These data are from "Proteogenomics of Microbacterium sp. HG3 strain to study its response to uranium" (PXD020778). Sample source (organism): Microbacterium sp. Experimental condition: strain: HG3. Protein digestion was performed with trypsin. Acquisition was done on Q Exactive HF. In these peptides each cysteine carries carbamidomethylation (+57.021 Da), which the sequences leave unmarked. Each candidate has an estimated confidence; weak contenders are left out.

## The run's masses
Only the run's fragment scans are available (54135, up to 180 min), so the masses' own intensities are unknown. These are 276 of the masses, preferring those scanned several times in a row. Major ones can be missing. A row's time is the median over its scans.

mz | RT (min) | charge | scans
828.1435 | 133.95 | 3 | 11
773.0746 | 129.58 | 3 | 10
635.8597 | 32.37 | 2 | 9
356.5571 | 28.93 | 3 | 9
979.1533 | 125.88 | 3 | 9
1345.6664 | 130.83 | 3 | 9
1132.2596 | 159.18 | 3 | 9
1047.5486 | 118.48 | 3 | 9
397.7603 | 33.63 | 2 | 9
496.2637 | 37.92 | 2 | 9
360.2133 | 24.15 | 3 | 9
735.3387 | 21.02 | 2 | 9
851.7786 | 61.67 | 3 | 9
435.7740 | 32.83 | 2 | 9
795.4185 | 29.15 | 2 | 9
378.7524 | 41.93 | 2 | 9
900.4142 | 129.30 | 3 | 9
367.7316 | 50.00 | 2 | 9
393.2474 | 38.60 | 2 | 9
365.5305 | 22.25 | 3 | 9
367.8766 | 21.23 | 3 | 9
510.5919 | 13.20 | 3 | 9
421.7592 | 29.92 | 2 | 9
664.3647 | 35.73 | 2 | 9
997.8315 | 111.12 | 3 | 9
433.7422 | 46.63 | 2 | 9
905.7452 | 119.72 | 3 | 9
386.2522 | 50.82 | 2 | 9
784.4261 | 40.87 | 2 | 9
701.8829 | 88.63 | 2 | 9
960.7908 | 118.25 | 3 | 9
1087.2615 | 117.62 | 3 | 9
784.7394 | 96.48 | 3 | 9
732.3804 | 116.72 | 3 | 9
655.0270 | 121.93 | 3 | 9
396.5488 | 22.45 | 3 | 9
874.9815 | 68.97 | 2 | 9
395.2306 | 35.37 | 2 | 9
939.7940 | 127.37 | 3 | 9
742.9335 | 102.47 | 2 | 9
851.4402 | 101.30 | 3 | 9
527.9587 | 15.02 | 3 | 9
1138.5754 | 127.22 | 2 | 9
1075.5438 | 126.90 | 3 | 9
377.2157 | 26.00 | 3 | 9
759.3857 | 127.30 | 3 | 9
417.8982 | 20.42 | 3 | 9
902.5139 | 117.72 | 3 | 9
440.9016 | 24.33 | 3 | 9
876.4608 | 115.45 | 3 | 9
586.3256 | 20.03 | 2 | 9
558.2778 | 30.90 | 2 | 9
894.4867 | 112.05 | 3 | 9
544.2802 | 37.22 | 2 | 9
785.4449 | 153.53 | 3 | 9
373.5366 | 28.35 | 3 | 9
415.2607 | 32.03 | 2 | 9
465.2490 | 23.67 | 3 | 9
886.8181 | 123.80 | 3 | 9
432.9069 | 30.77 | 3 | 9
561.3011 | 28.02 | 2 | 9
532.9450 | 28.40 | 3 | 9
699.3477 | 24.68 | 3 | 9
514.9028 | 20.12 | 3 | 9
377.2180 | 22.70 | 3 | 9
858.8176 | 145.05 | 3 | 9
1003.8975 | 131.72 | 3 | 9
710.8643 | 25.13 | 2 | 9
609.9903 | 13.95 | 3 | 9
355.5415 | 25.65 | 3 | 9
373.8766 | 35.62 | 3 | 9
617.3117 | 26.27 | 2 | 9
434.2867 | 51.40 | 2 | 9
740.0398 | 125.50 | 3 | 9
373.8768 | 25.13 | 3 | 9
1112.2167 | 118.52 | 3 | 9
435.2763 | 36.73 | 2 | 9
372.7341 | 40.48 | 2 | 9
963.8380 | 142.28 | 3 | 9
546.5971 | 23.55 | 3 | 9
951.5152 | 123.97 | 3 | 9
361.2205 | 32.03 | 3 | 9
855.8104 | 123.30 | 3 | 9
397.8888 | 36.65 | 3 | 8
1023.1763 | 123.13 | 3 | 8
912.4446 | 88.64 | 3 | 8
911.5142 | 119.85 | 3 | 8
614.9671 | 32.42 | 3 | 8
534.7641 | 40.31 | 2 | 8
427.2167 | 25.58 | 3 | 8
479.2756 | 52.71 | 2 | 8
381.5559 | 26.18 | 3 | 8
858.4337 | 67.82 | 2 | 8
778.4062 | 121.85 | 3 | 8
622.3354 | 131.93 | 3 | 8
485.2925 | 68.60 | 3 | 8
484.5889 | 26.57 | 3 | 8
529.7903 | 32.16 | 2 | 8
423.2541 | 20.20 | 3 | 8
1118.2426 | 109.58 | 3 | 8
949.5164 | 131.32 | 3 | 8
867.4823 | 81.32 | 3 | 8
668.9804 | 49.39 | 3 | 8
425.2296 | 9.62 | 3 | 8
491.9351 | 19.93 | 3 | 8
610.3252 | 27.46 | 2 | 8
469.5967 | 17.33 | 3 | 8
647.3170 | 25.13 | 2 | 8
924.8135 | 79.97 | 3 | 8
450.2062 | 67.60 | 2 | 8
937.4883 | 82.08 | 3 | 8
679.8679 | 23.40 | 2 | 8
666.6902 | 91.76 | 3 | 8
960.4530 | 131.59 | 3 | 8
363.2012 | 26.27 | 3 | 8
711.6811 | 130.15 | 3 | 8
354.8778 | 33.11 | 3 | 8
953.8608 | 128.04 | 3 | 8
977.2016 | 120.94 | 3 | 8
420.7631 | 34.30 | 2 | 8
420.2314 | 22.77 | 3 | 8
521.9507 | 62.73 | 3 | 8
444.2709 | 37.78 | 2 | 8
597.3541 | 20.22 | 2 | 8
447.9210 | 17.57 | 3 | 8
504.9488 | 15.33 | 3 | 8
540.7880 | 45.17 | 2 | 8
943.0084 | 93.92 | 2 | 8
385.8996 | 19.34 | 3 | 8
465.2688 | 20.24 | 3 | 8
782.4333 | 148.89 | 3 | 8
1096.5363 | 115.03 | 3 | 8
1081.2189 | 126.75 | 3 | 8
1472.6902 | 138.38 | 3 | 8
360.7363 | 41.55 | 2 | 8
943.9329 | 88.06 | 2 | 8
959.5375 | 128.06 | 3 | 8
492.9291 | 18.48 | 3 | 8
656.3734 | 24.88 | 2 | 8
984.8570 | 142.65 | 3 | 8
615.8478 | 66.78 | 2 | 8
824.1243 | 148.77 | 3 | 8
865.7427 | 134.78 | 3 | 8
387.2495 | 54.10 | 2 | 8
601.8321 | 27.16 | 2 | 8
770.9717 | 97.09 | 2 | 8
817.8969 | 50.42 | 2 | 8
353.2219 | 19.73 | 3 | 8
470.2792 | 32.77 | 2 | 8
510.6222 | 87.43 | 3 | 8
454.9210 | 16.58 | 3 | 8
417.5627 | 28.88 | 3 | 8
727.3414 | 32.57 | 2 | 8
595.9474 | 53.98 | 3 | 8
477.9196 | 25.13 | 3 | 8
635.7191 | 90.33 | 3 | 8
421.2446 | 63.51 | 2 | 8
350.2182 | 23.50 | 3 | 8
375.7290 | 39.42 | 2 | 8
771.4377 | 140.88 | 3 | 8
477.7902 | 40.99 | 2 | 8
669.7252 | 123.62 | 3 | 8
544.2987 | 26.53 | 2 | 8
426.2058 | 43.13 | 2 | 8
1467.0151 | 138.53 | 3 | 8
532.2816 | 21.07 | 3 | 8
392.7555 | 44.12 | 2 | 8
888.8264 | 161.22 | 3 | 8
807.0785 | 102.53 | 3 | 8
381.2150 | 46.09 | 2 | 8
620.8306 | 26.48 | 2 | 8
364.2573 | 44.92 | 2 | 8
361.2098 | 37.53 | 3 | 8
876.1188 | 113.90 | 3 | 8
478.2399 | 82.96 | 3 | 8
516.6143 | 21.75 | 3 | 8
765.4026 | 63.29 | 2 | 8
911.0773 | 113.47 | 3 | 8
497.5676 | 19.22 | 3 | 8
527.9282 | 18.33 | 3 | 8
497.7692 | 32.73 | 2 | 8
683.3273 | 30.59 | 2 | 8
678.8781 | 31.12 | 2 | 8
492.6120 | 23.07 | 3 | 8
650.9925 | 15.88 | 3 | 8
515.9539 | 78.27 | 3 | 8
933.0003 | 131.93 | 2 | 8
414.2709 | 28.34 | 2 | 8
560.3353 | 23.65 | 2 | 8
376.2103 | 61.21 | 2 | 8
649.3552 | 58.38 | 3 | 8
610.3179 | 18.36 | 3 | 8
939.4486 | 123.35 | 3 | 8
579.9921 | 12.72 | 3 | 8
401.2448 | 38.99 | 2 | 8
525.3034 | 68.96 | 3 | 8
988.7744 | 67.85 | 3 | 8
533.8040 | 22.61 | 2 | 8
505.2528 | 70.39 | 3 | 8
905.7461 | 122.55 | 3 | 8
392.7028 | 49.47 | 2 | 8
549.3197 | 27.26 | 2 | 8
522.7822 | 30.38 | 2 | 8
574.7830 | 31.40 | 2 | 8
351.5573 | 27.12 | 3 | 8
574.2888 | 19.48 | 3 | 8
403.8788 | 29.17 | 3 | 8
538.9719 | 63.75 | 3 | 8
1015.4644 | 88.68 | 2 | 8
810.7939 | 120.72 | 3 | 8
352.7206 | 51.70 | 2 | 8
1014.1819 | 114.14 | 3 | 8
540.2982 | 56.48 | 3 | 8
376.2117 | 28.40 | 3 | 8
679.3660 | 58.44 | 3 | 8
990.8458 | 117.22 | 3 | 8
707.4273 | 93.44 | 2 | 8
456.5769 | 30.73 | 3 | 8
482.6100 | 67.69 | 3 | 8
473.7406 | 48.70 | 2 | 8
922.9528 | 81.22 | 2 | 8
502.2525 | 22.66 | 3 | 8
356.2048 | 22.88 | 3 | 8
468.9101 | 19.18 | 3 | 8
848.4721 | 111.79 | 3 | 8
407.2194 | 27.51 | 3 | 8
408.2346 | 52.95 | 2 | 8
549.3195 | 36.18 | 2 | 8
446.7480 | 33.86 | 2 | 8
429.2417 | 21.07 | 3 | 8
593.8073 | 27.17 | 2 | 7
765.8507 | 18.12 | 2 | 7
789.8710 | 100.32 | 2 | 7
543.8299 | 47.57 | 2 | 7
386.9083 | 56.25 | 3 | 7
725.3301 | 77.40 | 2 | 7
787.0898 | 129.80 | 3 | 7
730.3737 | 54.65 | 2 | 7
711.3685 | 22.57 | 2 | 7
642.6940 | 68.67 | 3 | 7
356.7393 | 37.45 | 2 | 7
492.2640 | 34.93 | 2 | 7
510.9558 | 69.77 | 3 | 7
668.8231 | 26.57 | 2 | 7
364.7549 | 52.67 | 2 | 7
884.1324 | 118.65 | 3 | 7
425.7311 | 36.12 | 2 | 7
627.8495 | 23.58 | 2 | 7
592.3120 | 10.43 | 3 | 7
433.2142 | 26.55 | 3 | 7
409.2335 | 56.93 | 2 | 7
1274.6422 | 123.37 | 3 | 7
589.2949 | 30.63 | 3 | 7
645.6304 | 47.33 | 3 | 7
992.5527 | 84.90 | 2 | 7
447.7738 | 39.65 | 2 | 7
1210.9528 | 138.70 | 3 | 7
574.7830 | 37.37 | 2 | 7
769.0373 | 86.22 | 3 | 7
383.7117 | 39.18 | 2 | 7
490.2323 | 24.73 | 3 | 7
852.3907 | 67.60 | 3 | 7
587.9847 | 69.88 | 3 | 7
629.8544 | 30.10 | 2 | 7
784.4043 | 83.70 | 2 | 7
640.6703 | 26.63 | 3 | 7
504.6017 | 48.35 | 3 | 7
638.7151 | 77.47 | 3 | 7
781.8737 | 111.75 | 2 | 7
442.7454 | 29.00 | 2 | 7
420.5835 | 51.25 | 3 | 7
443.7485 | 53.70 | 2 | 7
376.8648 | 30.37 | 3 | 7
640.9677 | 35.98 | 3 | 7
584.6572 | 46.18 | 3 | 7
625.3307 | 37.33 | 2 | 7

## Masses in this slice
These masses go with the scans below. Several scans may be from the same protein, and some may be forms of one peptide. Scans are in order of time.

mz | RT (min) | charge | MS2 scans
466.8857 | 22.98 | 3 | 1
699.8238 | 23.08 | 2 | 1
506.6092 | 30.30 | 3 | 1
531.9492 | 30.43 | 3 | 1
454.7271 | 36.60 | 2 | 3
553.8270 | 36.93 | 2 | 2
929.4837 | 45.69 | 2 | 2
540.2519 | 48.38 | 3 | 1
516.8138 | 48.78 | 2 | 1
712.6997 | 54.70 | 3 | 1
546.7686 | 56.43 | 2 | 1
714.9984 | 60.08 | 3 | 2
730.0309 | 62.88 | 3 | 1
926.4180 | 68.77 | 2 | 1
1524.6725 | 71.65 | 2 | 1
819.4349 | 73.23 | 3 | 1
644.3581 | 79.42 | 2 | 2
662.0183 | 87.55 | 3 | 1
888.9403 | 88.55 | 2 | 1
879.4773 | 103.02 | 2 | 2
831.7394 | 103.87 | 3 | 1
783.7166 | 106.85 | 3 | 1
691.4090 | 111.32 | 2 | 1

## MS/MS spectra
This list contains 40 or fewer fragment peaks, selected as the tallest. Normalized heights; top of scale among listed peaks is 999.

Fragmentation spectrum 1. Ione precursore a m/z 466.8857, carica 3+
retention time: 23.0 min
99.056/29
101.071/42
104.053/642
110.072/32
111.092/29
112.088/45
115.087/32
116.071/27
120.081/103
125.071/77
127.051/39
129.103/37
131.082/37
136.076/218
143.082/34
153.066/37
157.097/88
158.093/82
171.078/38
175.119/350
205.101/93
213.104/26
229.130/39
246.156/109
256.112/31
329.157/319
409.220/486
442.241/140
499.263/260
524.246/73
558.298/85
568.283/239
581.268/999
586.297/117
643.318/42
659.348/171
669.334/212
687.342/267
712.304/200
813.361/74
Matched peaks: 99.056 is b(2)-NH3++ | 104.053 is imm(M) | 112.088 is imm(R-NH3) | 136.076 is imm(Y) | 158.093 is y(1)-NH3 | 175.119 is y(1) | 229.130 is y(2)-NH3 | 246.156 is y(2) | 329.157 is b(3) | 409.220 is y(3) | 442.241 is b(4) | 499.263 is b(5) | 524.246 is y(4) | 558.298 is a(6) | 568.283 is b(6)-H2O | 581.268 is y(5) | 586.297 is b(6) | 659.348 is a(7) | 669.334 is b(7)-H2O | 687.342 is b(7) | 712.304 is y(6) | 813.361 is y(7)
Call: RGDIGSTMGDYAR
Est. probability: 99%

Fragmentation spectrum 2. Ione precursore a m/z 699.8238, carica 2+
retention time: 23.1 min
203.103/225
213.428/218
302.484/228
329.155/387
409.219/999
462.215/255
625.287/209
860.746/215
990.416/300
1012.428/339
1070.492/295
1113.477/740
Matched peaks: 329.155 is b(3) | 409.219 is y(3) | 990.416 is b(10) | 1070.492 is y(10)
Call: RGDIGSTMGDYAR
Est. probability: 60%
Alternatives: something else, 40%

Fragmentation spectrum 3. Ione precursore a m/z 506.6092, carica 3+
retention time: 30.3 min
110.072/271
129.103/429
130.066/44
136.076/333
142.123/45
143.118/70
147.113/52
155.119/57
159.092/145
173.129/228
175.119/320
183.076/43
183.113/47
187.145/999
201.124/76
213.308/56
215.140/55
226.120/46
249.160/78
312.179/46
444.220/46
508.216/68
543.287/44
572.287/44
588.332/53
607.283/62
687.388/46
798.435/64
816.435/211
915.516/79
Matched peaks: 173.129 is a(2) | 175.119 is y(1) | 183.113 is b(2)-H2O | 201.124 is b(2) | 444.220 is y(4)-CH4SO | 508.216 is y(4) | 543.287 is y(5)-CH4SO | 607.283 is y(5) | 798.435 is b(7)
Call: LSALREQLVGM(+15.99)ER
Est. probability: 90%

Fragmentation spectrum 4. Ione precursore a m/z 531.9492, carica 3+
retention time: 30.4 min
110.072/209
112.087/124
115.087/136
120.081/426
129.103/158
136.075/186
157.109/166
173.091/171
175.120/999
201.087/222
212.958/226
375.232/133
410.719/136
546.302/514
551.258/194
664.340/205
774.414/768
Matched peaks: 112.087 is imm(R-NH3) | 120.081 is imm(F) | 157.109 is y(1)-H2O | 175.120 is y(1) | 375.232 is y(3) | 410.719 is y(7)++ | 546.302 is b(4) | 774.414 is b(6)
Call: REFIIDSSDRLSR
Est. probability: 90%

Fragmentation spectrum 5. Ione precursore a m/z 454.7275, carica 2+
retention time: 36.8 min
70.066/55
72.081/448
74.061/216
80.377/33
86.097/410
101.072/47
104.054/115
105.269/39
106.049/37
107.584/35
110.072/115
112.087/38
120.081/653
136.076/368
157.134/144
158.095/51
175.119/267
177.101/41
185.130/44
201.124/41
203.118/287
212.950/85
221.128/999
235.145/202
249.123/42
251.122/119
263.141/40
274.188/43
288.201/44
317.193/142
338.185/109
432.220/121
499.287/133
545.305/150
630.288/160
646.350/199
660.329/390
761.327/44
Matched peaks: 74.061 is a(1) | 86.097 is imm(L/I) | 112.087 is imm(R-NH3) | 120.081 is imm(F) | 158.095 is y(1)-NH3 | 175.119 is y(1) | 221.128 is a(2) | 249.123 is b(2) | 317.193 is y(3) | 432.220 is y(4) | 545.305 is y(5) | 660.329 is y(6)
Call: TFDIDAAR
Est. probability: 99%

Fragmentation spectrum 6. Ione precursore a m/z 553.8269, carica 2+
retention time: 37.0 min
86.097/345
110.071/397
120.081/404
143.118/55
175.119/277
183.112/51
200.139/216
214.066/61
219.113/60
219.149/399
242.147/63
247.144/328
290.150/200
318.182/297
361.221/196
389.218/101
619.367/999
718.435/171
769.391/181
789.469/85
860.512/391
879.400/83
Matched peaks: 86.097 is imm(L/I) | 110.071 is imm(H) | 120.081 is imm(F) | 175.119 is y(1) | 219.113 is FA internal | 219.149 is a(2) | 247.144 is b(2) | 290.150 is FAA internal | 318.182 is b(3) | 361.221 is a(4) | 389.218 is b(4) | 619.367 is y(5) | 718.435 is y(6) | 789.469 is y(7) | 860.512 is y(8)
Call: VFAAVPPLHR
Est. probability: 99%

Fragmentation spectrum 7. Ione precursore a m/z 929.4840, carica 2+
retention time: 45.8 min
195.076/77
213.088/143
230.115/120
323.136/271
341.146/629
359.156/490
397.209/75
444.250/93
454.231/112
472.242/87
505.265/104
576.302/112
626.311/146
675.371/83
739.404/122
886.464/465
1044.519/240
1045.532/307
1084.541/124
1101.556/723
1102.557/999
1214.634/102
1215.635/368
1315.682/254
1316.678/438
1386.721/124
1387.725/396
Matched peaks: 213.088 is b(2)-H2O | 230.115 is TQ internal | 341.146 is b(3)-H2O | 359.156 is b(3) | 454.231 is b(4)-H2O | 472.242 is b(4) | 505.265 is y(4) | 576.302 is y(5) | 626.311 is b(6)-H2O | 675.371 is y(6) | 739.404 is b(7)-H2O | 886.464 is y(8) | 1044.519 is y(10) | 1084.541 is y(11)-NH3 | 1101.556 is y(11) | 1214.634 is y(12) | 1315.682 is y(13) | 1386.721 is y(14)
Call: ETQIATLGGTPNVAEQTK
Est. probability: 99%

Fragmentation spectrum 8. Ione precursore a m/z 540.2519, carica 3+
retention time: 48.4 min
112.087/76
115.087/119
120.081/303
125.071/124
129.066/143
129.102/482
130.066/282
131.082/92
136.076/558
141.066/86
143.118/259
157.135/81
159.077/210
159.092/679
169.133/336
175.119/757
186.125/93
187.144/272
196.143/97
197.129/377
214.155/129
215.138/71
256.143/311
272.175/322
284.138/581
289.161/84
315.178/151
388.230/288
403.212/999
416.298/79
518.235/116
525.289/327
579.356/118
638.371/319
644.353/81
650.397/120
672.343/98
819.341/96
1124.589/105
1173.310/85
Matched peaks: 112.087 is imm(R-NH3) | 131.082 is a(2) | 136.076 is imm(Y) | 141.066 is b(2)-H2O | 159.077 is b(2) | 159.092 is imm(W) | 175.119 is y(1) | 315.178 is b(3) | 403.212 is y(3) | 518.235 is y(4) | 644.353 is a(6) | 672.343 is b(6) | 819.341 is y(6)
Call: SARPPYGADWDPMR
Est. probability: 99%

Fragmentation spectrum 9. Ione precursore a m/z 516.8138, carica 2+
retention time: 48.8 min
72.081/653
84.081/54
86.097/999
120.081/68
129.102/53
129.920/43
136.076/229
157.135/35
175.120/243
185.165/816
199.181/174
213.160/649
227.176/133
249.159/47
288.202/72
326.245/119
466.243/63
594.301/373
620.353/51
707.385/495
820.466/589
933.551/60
Matched peaks: 72.081 is imm(V) | 86.097 is imm(L/I) | 136.076 is imm(Y) | 175.120 is y(1) | 185.165 is a(2) | 199.181 is LL-CO internal | 213.160 is b(2) | 227.176 is LL internal | 326.245 is b(3) | 466.243 is y(3) | 594.301 is y(4) | 707.385 is y(5) | 820.466 is y(6) | 933.551 is y(7)
Call: VLLIQQYR
Est. probability: 99%

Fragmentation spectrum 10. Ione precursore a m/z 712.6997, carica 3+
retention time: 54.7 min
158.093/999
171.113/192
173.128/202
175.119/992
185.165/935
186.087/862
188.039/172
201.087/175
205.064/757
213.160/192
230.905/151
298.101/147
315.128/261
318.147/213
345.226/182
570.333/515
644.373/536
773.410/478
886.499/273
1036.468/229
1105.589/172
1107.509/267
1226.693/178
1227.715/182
Matched peaks: 158.093 is a(2) | 171.113 is GL internal | 175.119 is y(1) | 185.165 is VL-CO internal | 186.087 is b(2) | 201.087 is AE internal | 213.160 is VL internal | 298.101 is b(3)-NH3 | 315.128 is b(3) | 345.226 is y(3) | 570.333 is y(5)-NH3 | 644.373 is y(6) | 773.410 is y(7) | 886.499 is y(8) | 1226.693 is y(11)
Call: NAEYSAHHLQVLEGLEAVR
Est. probability: 90%

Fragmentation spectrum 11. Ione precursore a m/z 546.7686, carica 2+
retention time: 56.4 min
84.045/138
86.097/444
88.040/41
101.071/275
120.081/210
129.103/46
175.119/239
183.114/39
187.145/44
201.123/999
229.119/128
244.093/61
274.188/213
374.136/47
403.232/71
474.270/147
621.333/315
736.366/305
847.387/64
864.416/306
Matched peaks: 84.045 is imm(E-H2O) | 86.097 is imm(L/I) | 88.040 is a(1) | 101.071 is imm(Q) | 120.081 is imm(F) | 175.119 is y(1) | 201.123 is a(2) | 229.119 is b(2) | 244.093 is QD internal | 274.188 is y(2) | 403.232 is y(3) | 474.270 is y(4) | 621.333 is y(5) | 736.366 is y(6) | 864.416 is y(7)
Call: DIQDFAEVR
Est. probability: 99%

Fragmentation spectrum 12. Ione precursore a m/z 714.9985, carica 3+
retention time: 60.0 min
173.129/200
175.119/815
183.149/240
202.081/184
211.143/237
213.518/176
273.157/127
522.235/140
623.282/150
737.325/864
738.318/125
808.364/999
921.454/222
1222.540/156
Matched peaks: 175.119 is y(1) | 522.235 is y(4) | 623.282 is y(5) | 737.325 is y(6) | 808.364 is y(7) | 921.454 is y(8) | 1222.540 is b(11)
Call: YKGLGEMDAEQLANTTMDR
Est. probability: 90%

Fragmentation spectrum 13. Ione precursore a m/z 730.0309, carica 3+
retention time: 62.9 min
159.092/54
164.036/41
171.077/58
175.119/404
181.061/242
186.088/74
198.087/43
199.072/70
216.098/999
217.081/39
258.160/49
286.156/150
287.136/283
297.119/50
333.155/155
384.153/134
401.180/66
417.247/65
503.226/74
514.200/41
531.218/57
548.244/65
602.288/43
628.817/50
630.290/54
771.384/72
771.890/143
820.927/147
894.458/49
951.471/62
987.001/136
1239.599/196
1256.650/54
Matched peaks: 159.092 is imm(W) | 175.119 is y(1) | 186.088 is AN internal | 198.087 is b(2)-H2O | 199.072 is b(2)-NH3 | 216.098 is b(2) | 286.156 is y(2)-H2O | 287.136 is b(3) | 333.155 is ANF internal | 384.153 is b(4)-NH3 | 401.180 is b(4) | 417.247 is y(3) | 531.218 is b(5)-NH3 | 548.244 is b(5) | 628.817 is y(11)++ | 630.290 is b(6)-NH3 | 771.384 is y(13)++ | 820.927 is y(14)++ | 894.458 is y(15)++ | 951.471 is y(16)++ | 987.001 is y(17)++ | 1239.599 is y(11)-NH3
Call: SQANFVWVPSGDRTPELER
Est. probability: 90%

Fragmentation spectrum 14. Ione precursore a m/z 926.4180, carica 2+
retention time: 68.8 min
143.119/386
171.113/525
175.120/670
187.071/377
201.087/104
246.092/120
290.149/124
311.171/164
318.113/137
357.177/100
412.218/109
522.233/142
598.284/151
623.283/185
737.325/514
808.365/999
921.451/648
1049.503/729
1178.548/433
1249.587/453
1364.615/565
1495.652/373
Relative to scan 12, the neutral mass is about 291.15 Da lighter. The peaks in common include that scan's y(1), y(4), y(5), y(6), y(7) and y(8).
Matched peaks: 143.119 is a(2) | 171.113 is b(2) | 175.120 is y(1) | 187.071 is GE internal | 201.087 is AE internal | 290.149 is y(2) | 318.113 is GEM internal | 357.177 is b(4) | 522.233 is y(4) | 623.283 is y(5) | 737.325 is y(6) | 808.365 is y(7) | 921.451 is y(8) | 1049.503 is y(9) | 1178.548 is y(10) | 1249.587 is y(11) | 1364.615 is y(12) | 1495.652 is y(13)
Call: GLGEMDAEQLANTTMDR
Est. probability: 99%

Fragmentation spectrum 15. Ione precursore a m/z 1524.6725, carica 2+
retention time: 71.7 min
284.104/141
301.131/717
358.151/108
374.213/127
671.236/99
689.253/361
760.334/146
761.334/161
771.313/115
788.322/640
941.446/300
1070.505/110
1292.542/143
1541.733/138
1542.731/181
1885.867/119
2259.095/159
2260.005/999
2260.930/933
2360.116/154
Matched peaks: -
Call: no confident match
A peptide near this m/z would explain some peaks: YHGTDDVPNYEVDQETLEFGYAEQAR [z=2] - 301.131 is b(2) | 358.151 is b(3) | 374.213 is y(3) | 689.253 is b(6) | 788.322 is b(7) | 941.446 is y(8) | 1541.733 is y(13)

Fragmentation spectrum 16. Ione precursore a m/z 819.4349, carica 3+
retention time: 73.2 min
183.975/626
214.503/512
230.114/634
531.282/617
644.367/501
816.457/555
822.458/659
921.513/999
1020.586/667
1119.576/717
Matched peaks: 531.282 is y(5) | 644.367 is y(6) | 816.457 is y(8) | 822.458 is b(8) | 921.513 is b(9) | 1020.586 is b(10) | 1119.576 is y(11)
Call: RPAAPLTDVVVM(+15.99)ADSTATIADVAR
Est. probability: 90%

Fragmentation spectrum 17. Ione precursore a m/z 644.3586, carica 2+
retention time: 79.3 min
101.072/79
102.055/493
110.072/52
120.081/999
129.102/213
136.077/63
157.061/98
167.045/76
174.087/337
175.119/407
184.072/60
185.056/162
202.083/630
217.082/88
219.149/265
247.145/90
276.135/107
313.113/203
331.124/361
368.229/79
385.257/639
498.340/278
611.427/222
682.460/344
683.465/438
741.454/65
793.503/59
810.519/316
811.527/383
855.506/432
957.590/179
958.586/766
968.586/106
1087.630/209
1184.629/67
Matched peaks: 101.072 is imm(Q) | 102.055 is imm(E) | 120.081 is imm(F) | 174.087 is a(2) | 175.119 is y(1) | 184.072 is b(2)-H2O | 185.056 is b(2)-NH3 | 202.083 is b(2) | 217.082 is SE internal | 276.135 is FQ internal | 313.113 is b(3)-H2O | 331.124 is b(3) | 368.229 is y(3)-NH3 | 385.257 is y(3) | 498.340 is y(4) | 611.427 is y(5) | 682.460 is y(6) | 810.519 is y(7) | 957.590 is y(8)
Call: NSEFQALLPIR
Est. probability: 99%

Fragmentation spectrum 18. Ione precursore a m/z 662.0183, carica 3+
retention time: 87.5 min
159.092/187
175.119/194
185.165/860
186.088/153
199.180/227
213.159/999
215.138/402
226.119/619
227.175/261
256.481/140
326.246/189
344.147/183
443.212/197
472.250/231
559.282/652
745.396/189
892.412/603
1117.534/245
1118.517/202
Matched peaks: 175.119 is y(1) | 185.165 is a(2) | 199.180 is LI-CO internal | 213.159 is b(2) | 226.119 is PQ internal | 227.175 is LI internal | 326.246 is b(3) | 344.147 is VED internal | 443.212 is VVED internal | 472.250 is y(4) | 559.282 is y(5) | 892.412 is y(8) | 1117.534 is y(10)
Call: VLIVVEDVPQFADSPAER
Est. probability: 90%

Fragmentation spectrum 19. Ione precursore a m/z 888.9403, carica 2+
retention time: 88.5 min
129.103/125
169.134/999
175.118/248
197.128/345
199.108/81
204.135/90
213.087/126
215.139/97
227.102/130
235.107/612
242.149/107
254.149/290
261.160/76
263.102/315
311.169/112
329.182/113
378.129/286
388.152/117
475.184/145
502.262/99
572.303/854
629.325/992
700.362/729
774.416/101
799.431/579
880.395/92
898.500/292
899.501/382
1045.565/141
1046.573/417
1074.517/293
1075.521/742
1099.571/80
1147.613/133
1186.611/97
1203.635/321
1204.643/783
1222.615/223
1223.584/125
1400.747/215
Matched peaks: 129.103 is y(1)-H2O | 169.134 is PV-CO internal | 197.128 is PV internal | 204.135 is y(2) | 213.087 is DP internal | 235.107 is a(2) | 254.149 is PVG internal | 263.102 is b(2) | 378.129 is b(3) | 475.184 is b(4) | 502.262 is PVGTF internal | 572.303 is y(6) | 629.325 is y(7) | 700.362 is y(8) | 799.431 is y(9) | 898.500 is y(10) | 1045.565 is y(11) | 1186.611 is y(13)-NH3 | 1203.635 is y(13)
Call: DFDPVGTFVVAGPPSSGK
Est. probability: 99%

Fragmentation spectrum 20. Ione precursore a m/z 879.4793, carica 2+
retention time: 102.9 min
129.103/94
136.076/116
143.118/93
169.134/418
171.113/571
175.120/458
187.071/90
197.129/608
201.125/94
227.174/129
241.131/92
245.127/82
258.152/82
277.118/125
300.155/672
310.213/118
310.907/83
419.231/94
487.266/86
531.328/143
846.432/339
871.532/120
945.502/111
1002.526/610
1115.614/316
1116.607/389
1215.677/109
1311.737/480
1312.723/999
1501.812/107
Matched peaks: 143.118 is a(2) | 169.134 is PV-CO internal | 171.113 is b(2) | 175.120 is y(1) | 187.071 is GE internal | 197.129 is PV internal | 245.127 is FP internal | 277.118 is EF internal | 300.155 is b(3) | 310.213 is PVL internal | 531.328 is y(5) | 846.432 is y(8) | 945.502 is y(9) | 1002.526 is y(10) | 1115.614 is y(11) | 1311.737 is y(13)
Call: LGEFPVLGVAEDTLAAR
Est. probability: 50%
Alternatives: IGEFPVLGVAEDTLAAR, 50%
The I/L forms fit the peaks equally well.

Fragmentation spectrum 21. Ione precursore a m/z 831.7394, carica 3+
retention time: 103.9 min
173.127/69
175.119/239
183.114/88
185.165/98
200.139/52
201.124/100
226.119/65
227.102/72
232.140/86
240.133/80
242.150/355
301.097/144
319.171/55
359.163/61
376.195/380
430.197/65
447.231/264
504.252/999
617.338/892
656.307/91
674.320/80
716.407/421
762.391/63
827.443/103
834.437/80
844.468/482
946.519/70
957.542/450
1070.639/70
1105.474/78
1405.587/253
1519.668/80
Matched peaks: 173.127 is LS-CO internal | 175.119 is y(1) | 183.114 is LS-H2O internal | 201.124 is LS internal | 232.140 is y(2) | 240.133 is b(3)-H2O | 242.150 is IQ internal | 319.171 is y(3) | 359.163 is y(4)-NH3 | 376.195 is y(4) | 430.197 is b(5) | 447.231 is y(5) | 504.252 is y(6) | 617.338 is y(7) | 656.307 is b(7)-H2O | 674.320 is b(7) | 716.407 is y(8) | 827.443 is y(9)-NH3 | 844.468 is y(9) | 957.542 is y(10) | 1070.639 is y(11) | 1105.474 is b(11) | 1405.587 is b(14)-H2O | 1519.668 is b(15)-NH3
Call: ASVGDMLSNTECASIIQVIGAGSGR
Est. probability: 99%

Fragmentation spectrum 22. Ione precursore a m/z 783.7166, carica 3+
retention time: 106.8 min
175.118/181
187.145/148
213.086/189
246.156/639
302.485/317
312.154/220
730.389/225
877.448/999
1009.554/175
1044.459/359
Matched peaks: 175.118 is y(1) | 187.145 is a(2) | 246.156 is y(2) | 312.154 is b(3)-H2O | 730.389 is y(7) | 877.448 is y(8) | 1044.459 is b(9)
Call: LTDADRDAWVETVFGQLADAR
Est. probability: 90%

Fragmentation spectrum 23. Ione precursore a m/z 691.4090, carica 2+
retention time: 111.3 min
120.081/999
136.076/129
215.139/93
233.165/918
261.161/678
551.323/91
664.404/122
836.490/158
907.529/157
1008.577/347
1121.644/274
Matched peaks: 120.081 is imm(F) | 215.139 is LT internal | 233.165 is a(2) | 261.161 is b(2) | 551.323 is y(5) | 664.404 is y(6) | 836.490 is y(8) | 907.529 is y(9) | 1008.577 is y(10)
Call: FLLTATALGSLFK
Est. probability: 99%

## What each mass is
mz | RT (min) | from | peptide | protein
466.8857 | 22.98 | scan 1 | RGDIGSTMGDYAR | -
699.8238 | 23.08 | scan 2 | RGDIGSTMGDYAR (uncertain) | -
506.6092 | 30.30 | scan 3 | LSALREQLVGM(+15.99)ER | -
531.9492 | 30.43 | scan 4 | REFIIDSSDRLSR | DNA topoisomerase (ATP-hydrolyzing) (A0A4Y4BAE8)
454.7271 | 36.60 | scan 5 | TFDIDAAR | DNA topoisomerase (ATP-hydrolyzing) (A0A4Y4BAE8)
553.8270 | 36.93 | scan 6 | VFAAVPPLHR | DNA topoisomerase (ATP-hydrolyzing) (A0A4Y4BAE8)
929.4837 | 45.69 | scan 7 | ETQIATLGGTPNVAEQTK | Cell division protein FtsK (A0A4Y4B7H6)
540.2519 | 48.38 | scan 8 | SARPPYGADWDPMR | Cell division protein FtsK (A0A4Y4B7H6)
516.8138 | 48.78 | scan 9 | VLLIQQYR | NUDIX hydrolase (A0ACD4BA02)
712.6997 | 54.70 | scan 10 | NAEYSAHHLQVLEGLEAVR | DNA topoisomerase (ATP-hydrolyzing) (A0A4Y4BAE8)
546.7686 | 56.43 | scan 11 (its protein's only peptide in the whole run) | DIQDFAEVR | GntR family transcriptional regulator (A0ACD4B7F8) (rests on one peptide)
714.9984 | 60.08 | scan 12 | YKGLGEMDAEQLANTTMDR | DNA topoisomerase (ATP-hydrolyzing) (A0A4Y4BAE8)
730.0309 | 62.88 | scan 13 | SQANFVWVPSGDRTPELER | -
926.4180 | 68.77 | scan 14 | GLGEMDAEQLANTTMDR | DNA topoisomerase (ATP-hydrolyzing) (A0A4Y4BAE8)
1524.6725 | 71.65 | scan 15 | no label | -
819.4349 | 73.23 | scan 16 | RPAAPLTDVVVM(+15.99)ADSTATIADVAR | Cell division protein FtsK (A0A4Y4B7H6)
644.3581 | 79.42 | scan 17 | NSEFQALLPIR | DNA topoisomerase (ATP-hydrolyzing) (A0A4Y4BAE8)
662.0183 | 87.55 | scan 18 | VLIVVEDVPQFADSPAER | Cell division protein FtsK (A0A4Y4B7H6)
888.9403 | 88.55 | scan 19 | DFDPVGTFVVAGPPSSGK | Cell division protein FtsK (A0A4Y4B7H6)
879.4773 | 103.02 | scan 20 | LGEFPVLGVAEDTLAAR (I or L uncertain) | Cell division protein FtsK (A0A4Y4B7H6)
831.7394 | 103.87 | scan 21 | ASVGDMLSNTECASIIQVIGAGSGR | DNA topoisomerase (ATP-hydrolyzing) (A0A4Y4BAE8)
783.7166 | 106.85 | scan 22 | LTDADRDAWVETVFGQLADAR | -
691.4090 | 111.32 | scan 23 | FLLTATALGSLFK | L-serine dehydratase (A0AAD3X0Y2)

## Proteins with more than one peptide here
- Scans 4, 5, 6, 10, 12, 14, 17 and 21: 8 peptides of DNA topoisomerase (ATP-hydrolyzing) (MLI01_19720, A0A4Y4BAE8, Microbacterium maritypicum). These scans cover residues 2-20, 498-508, 517-549, 587-596, 639-657 and 689-701 of its 706 residues.
- Scans 7, 8, 16, 18, 19 and 20: 6 peptides of Cell division protein FtsK (MLI01_16240, A0A4Y4B7H6, Microbacterium maritypicum). These scans cover residues 9-32, 505-518, 1239-1256, 1292-1326 and 1392-1409 of its 1499 residues.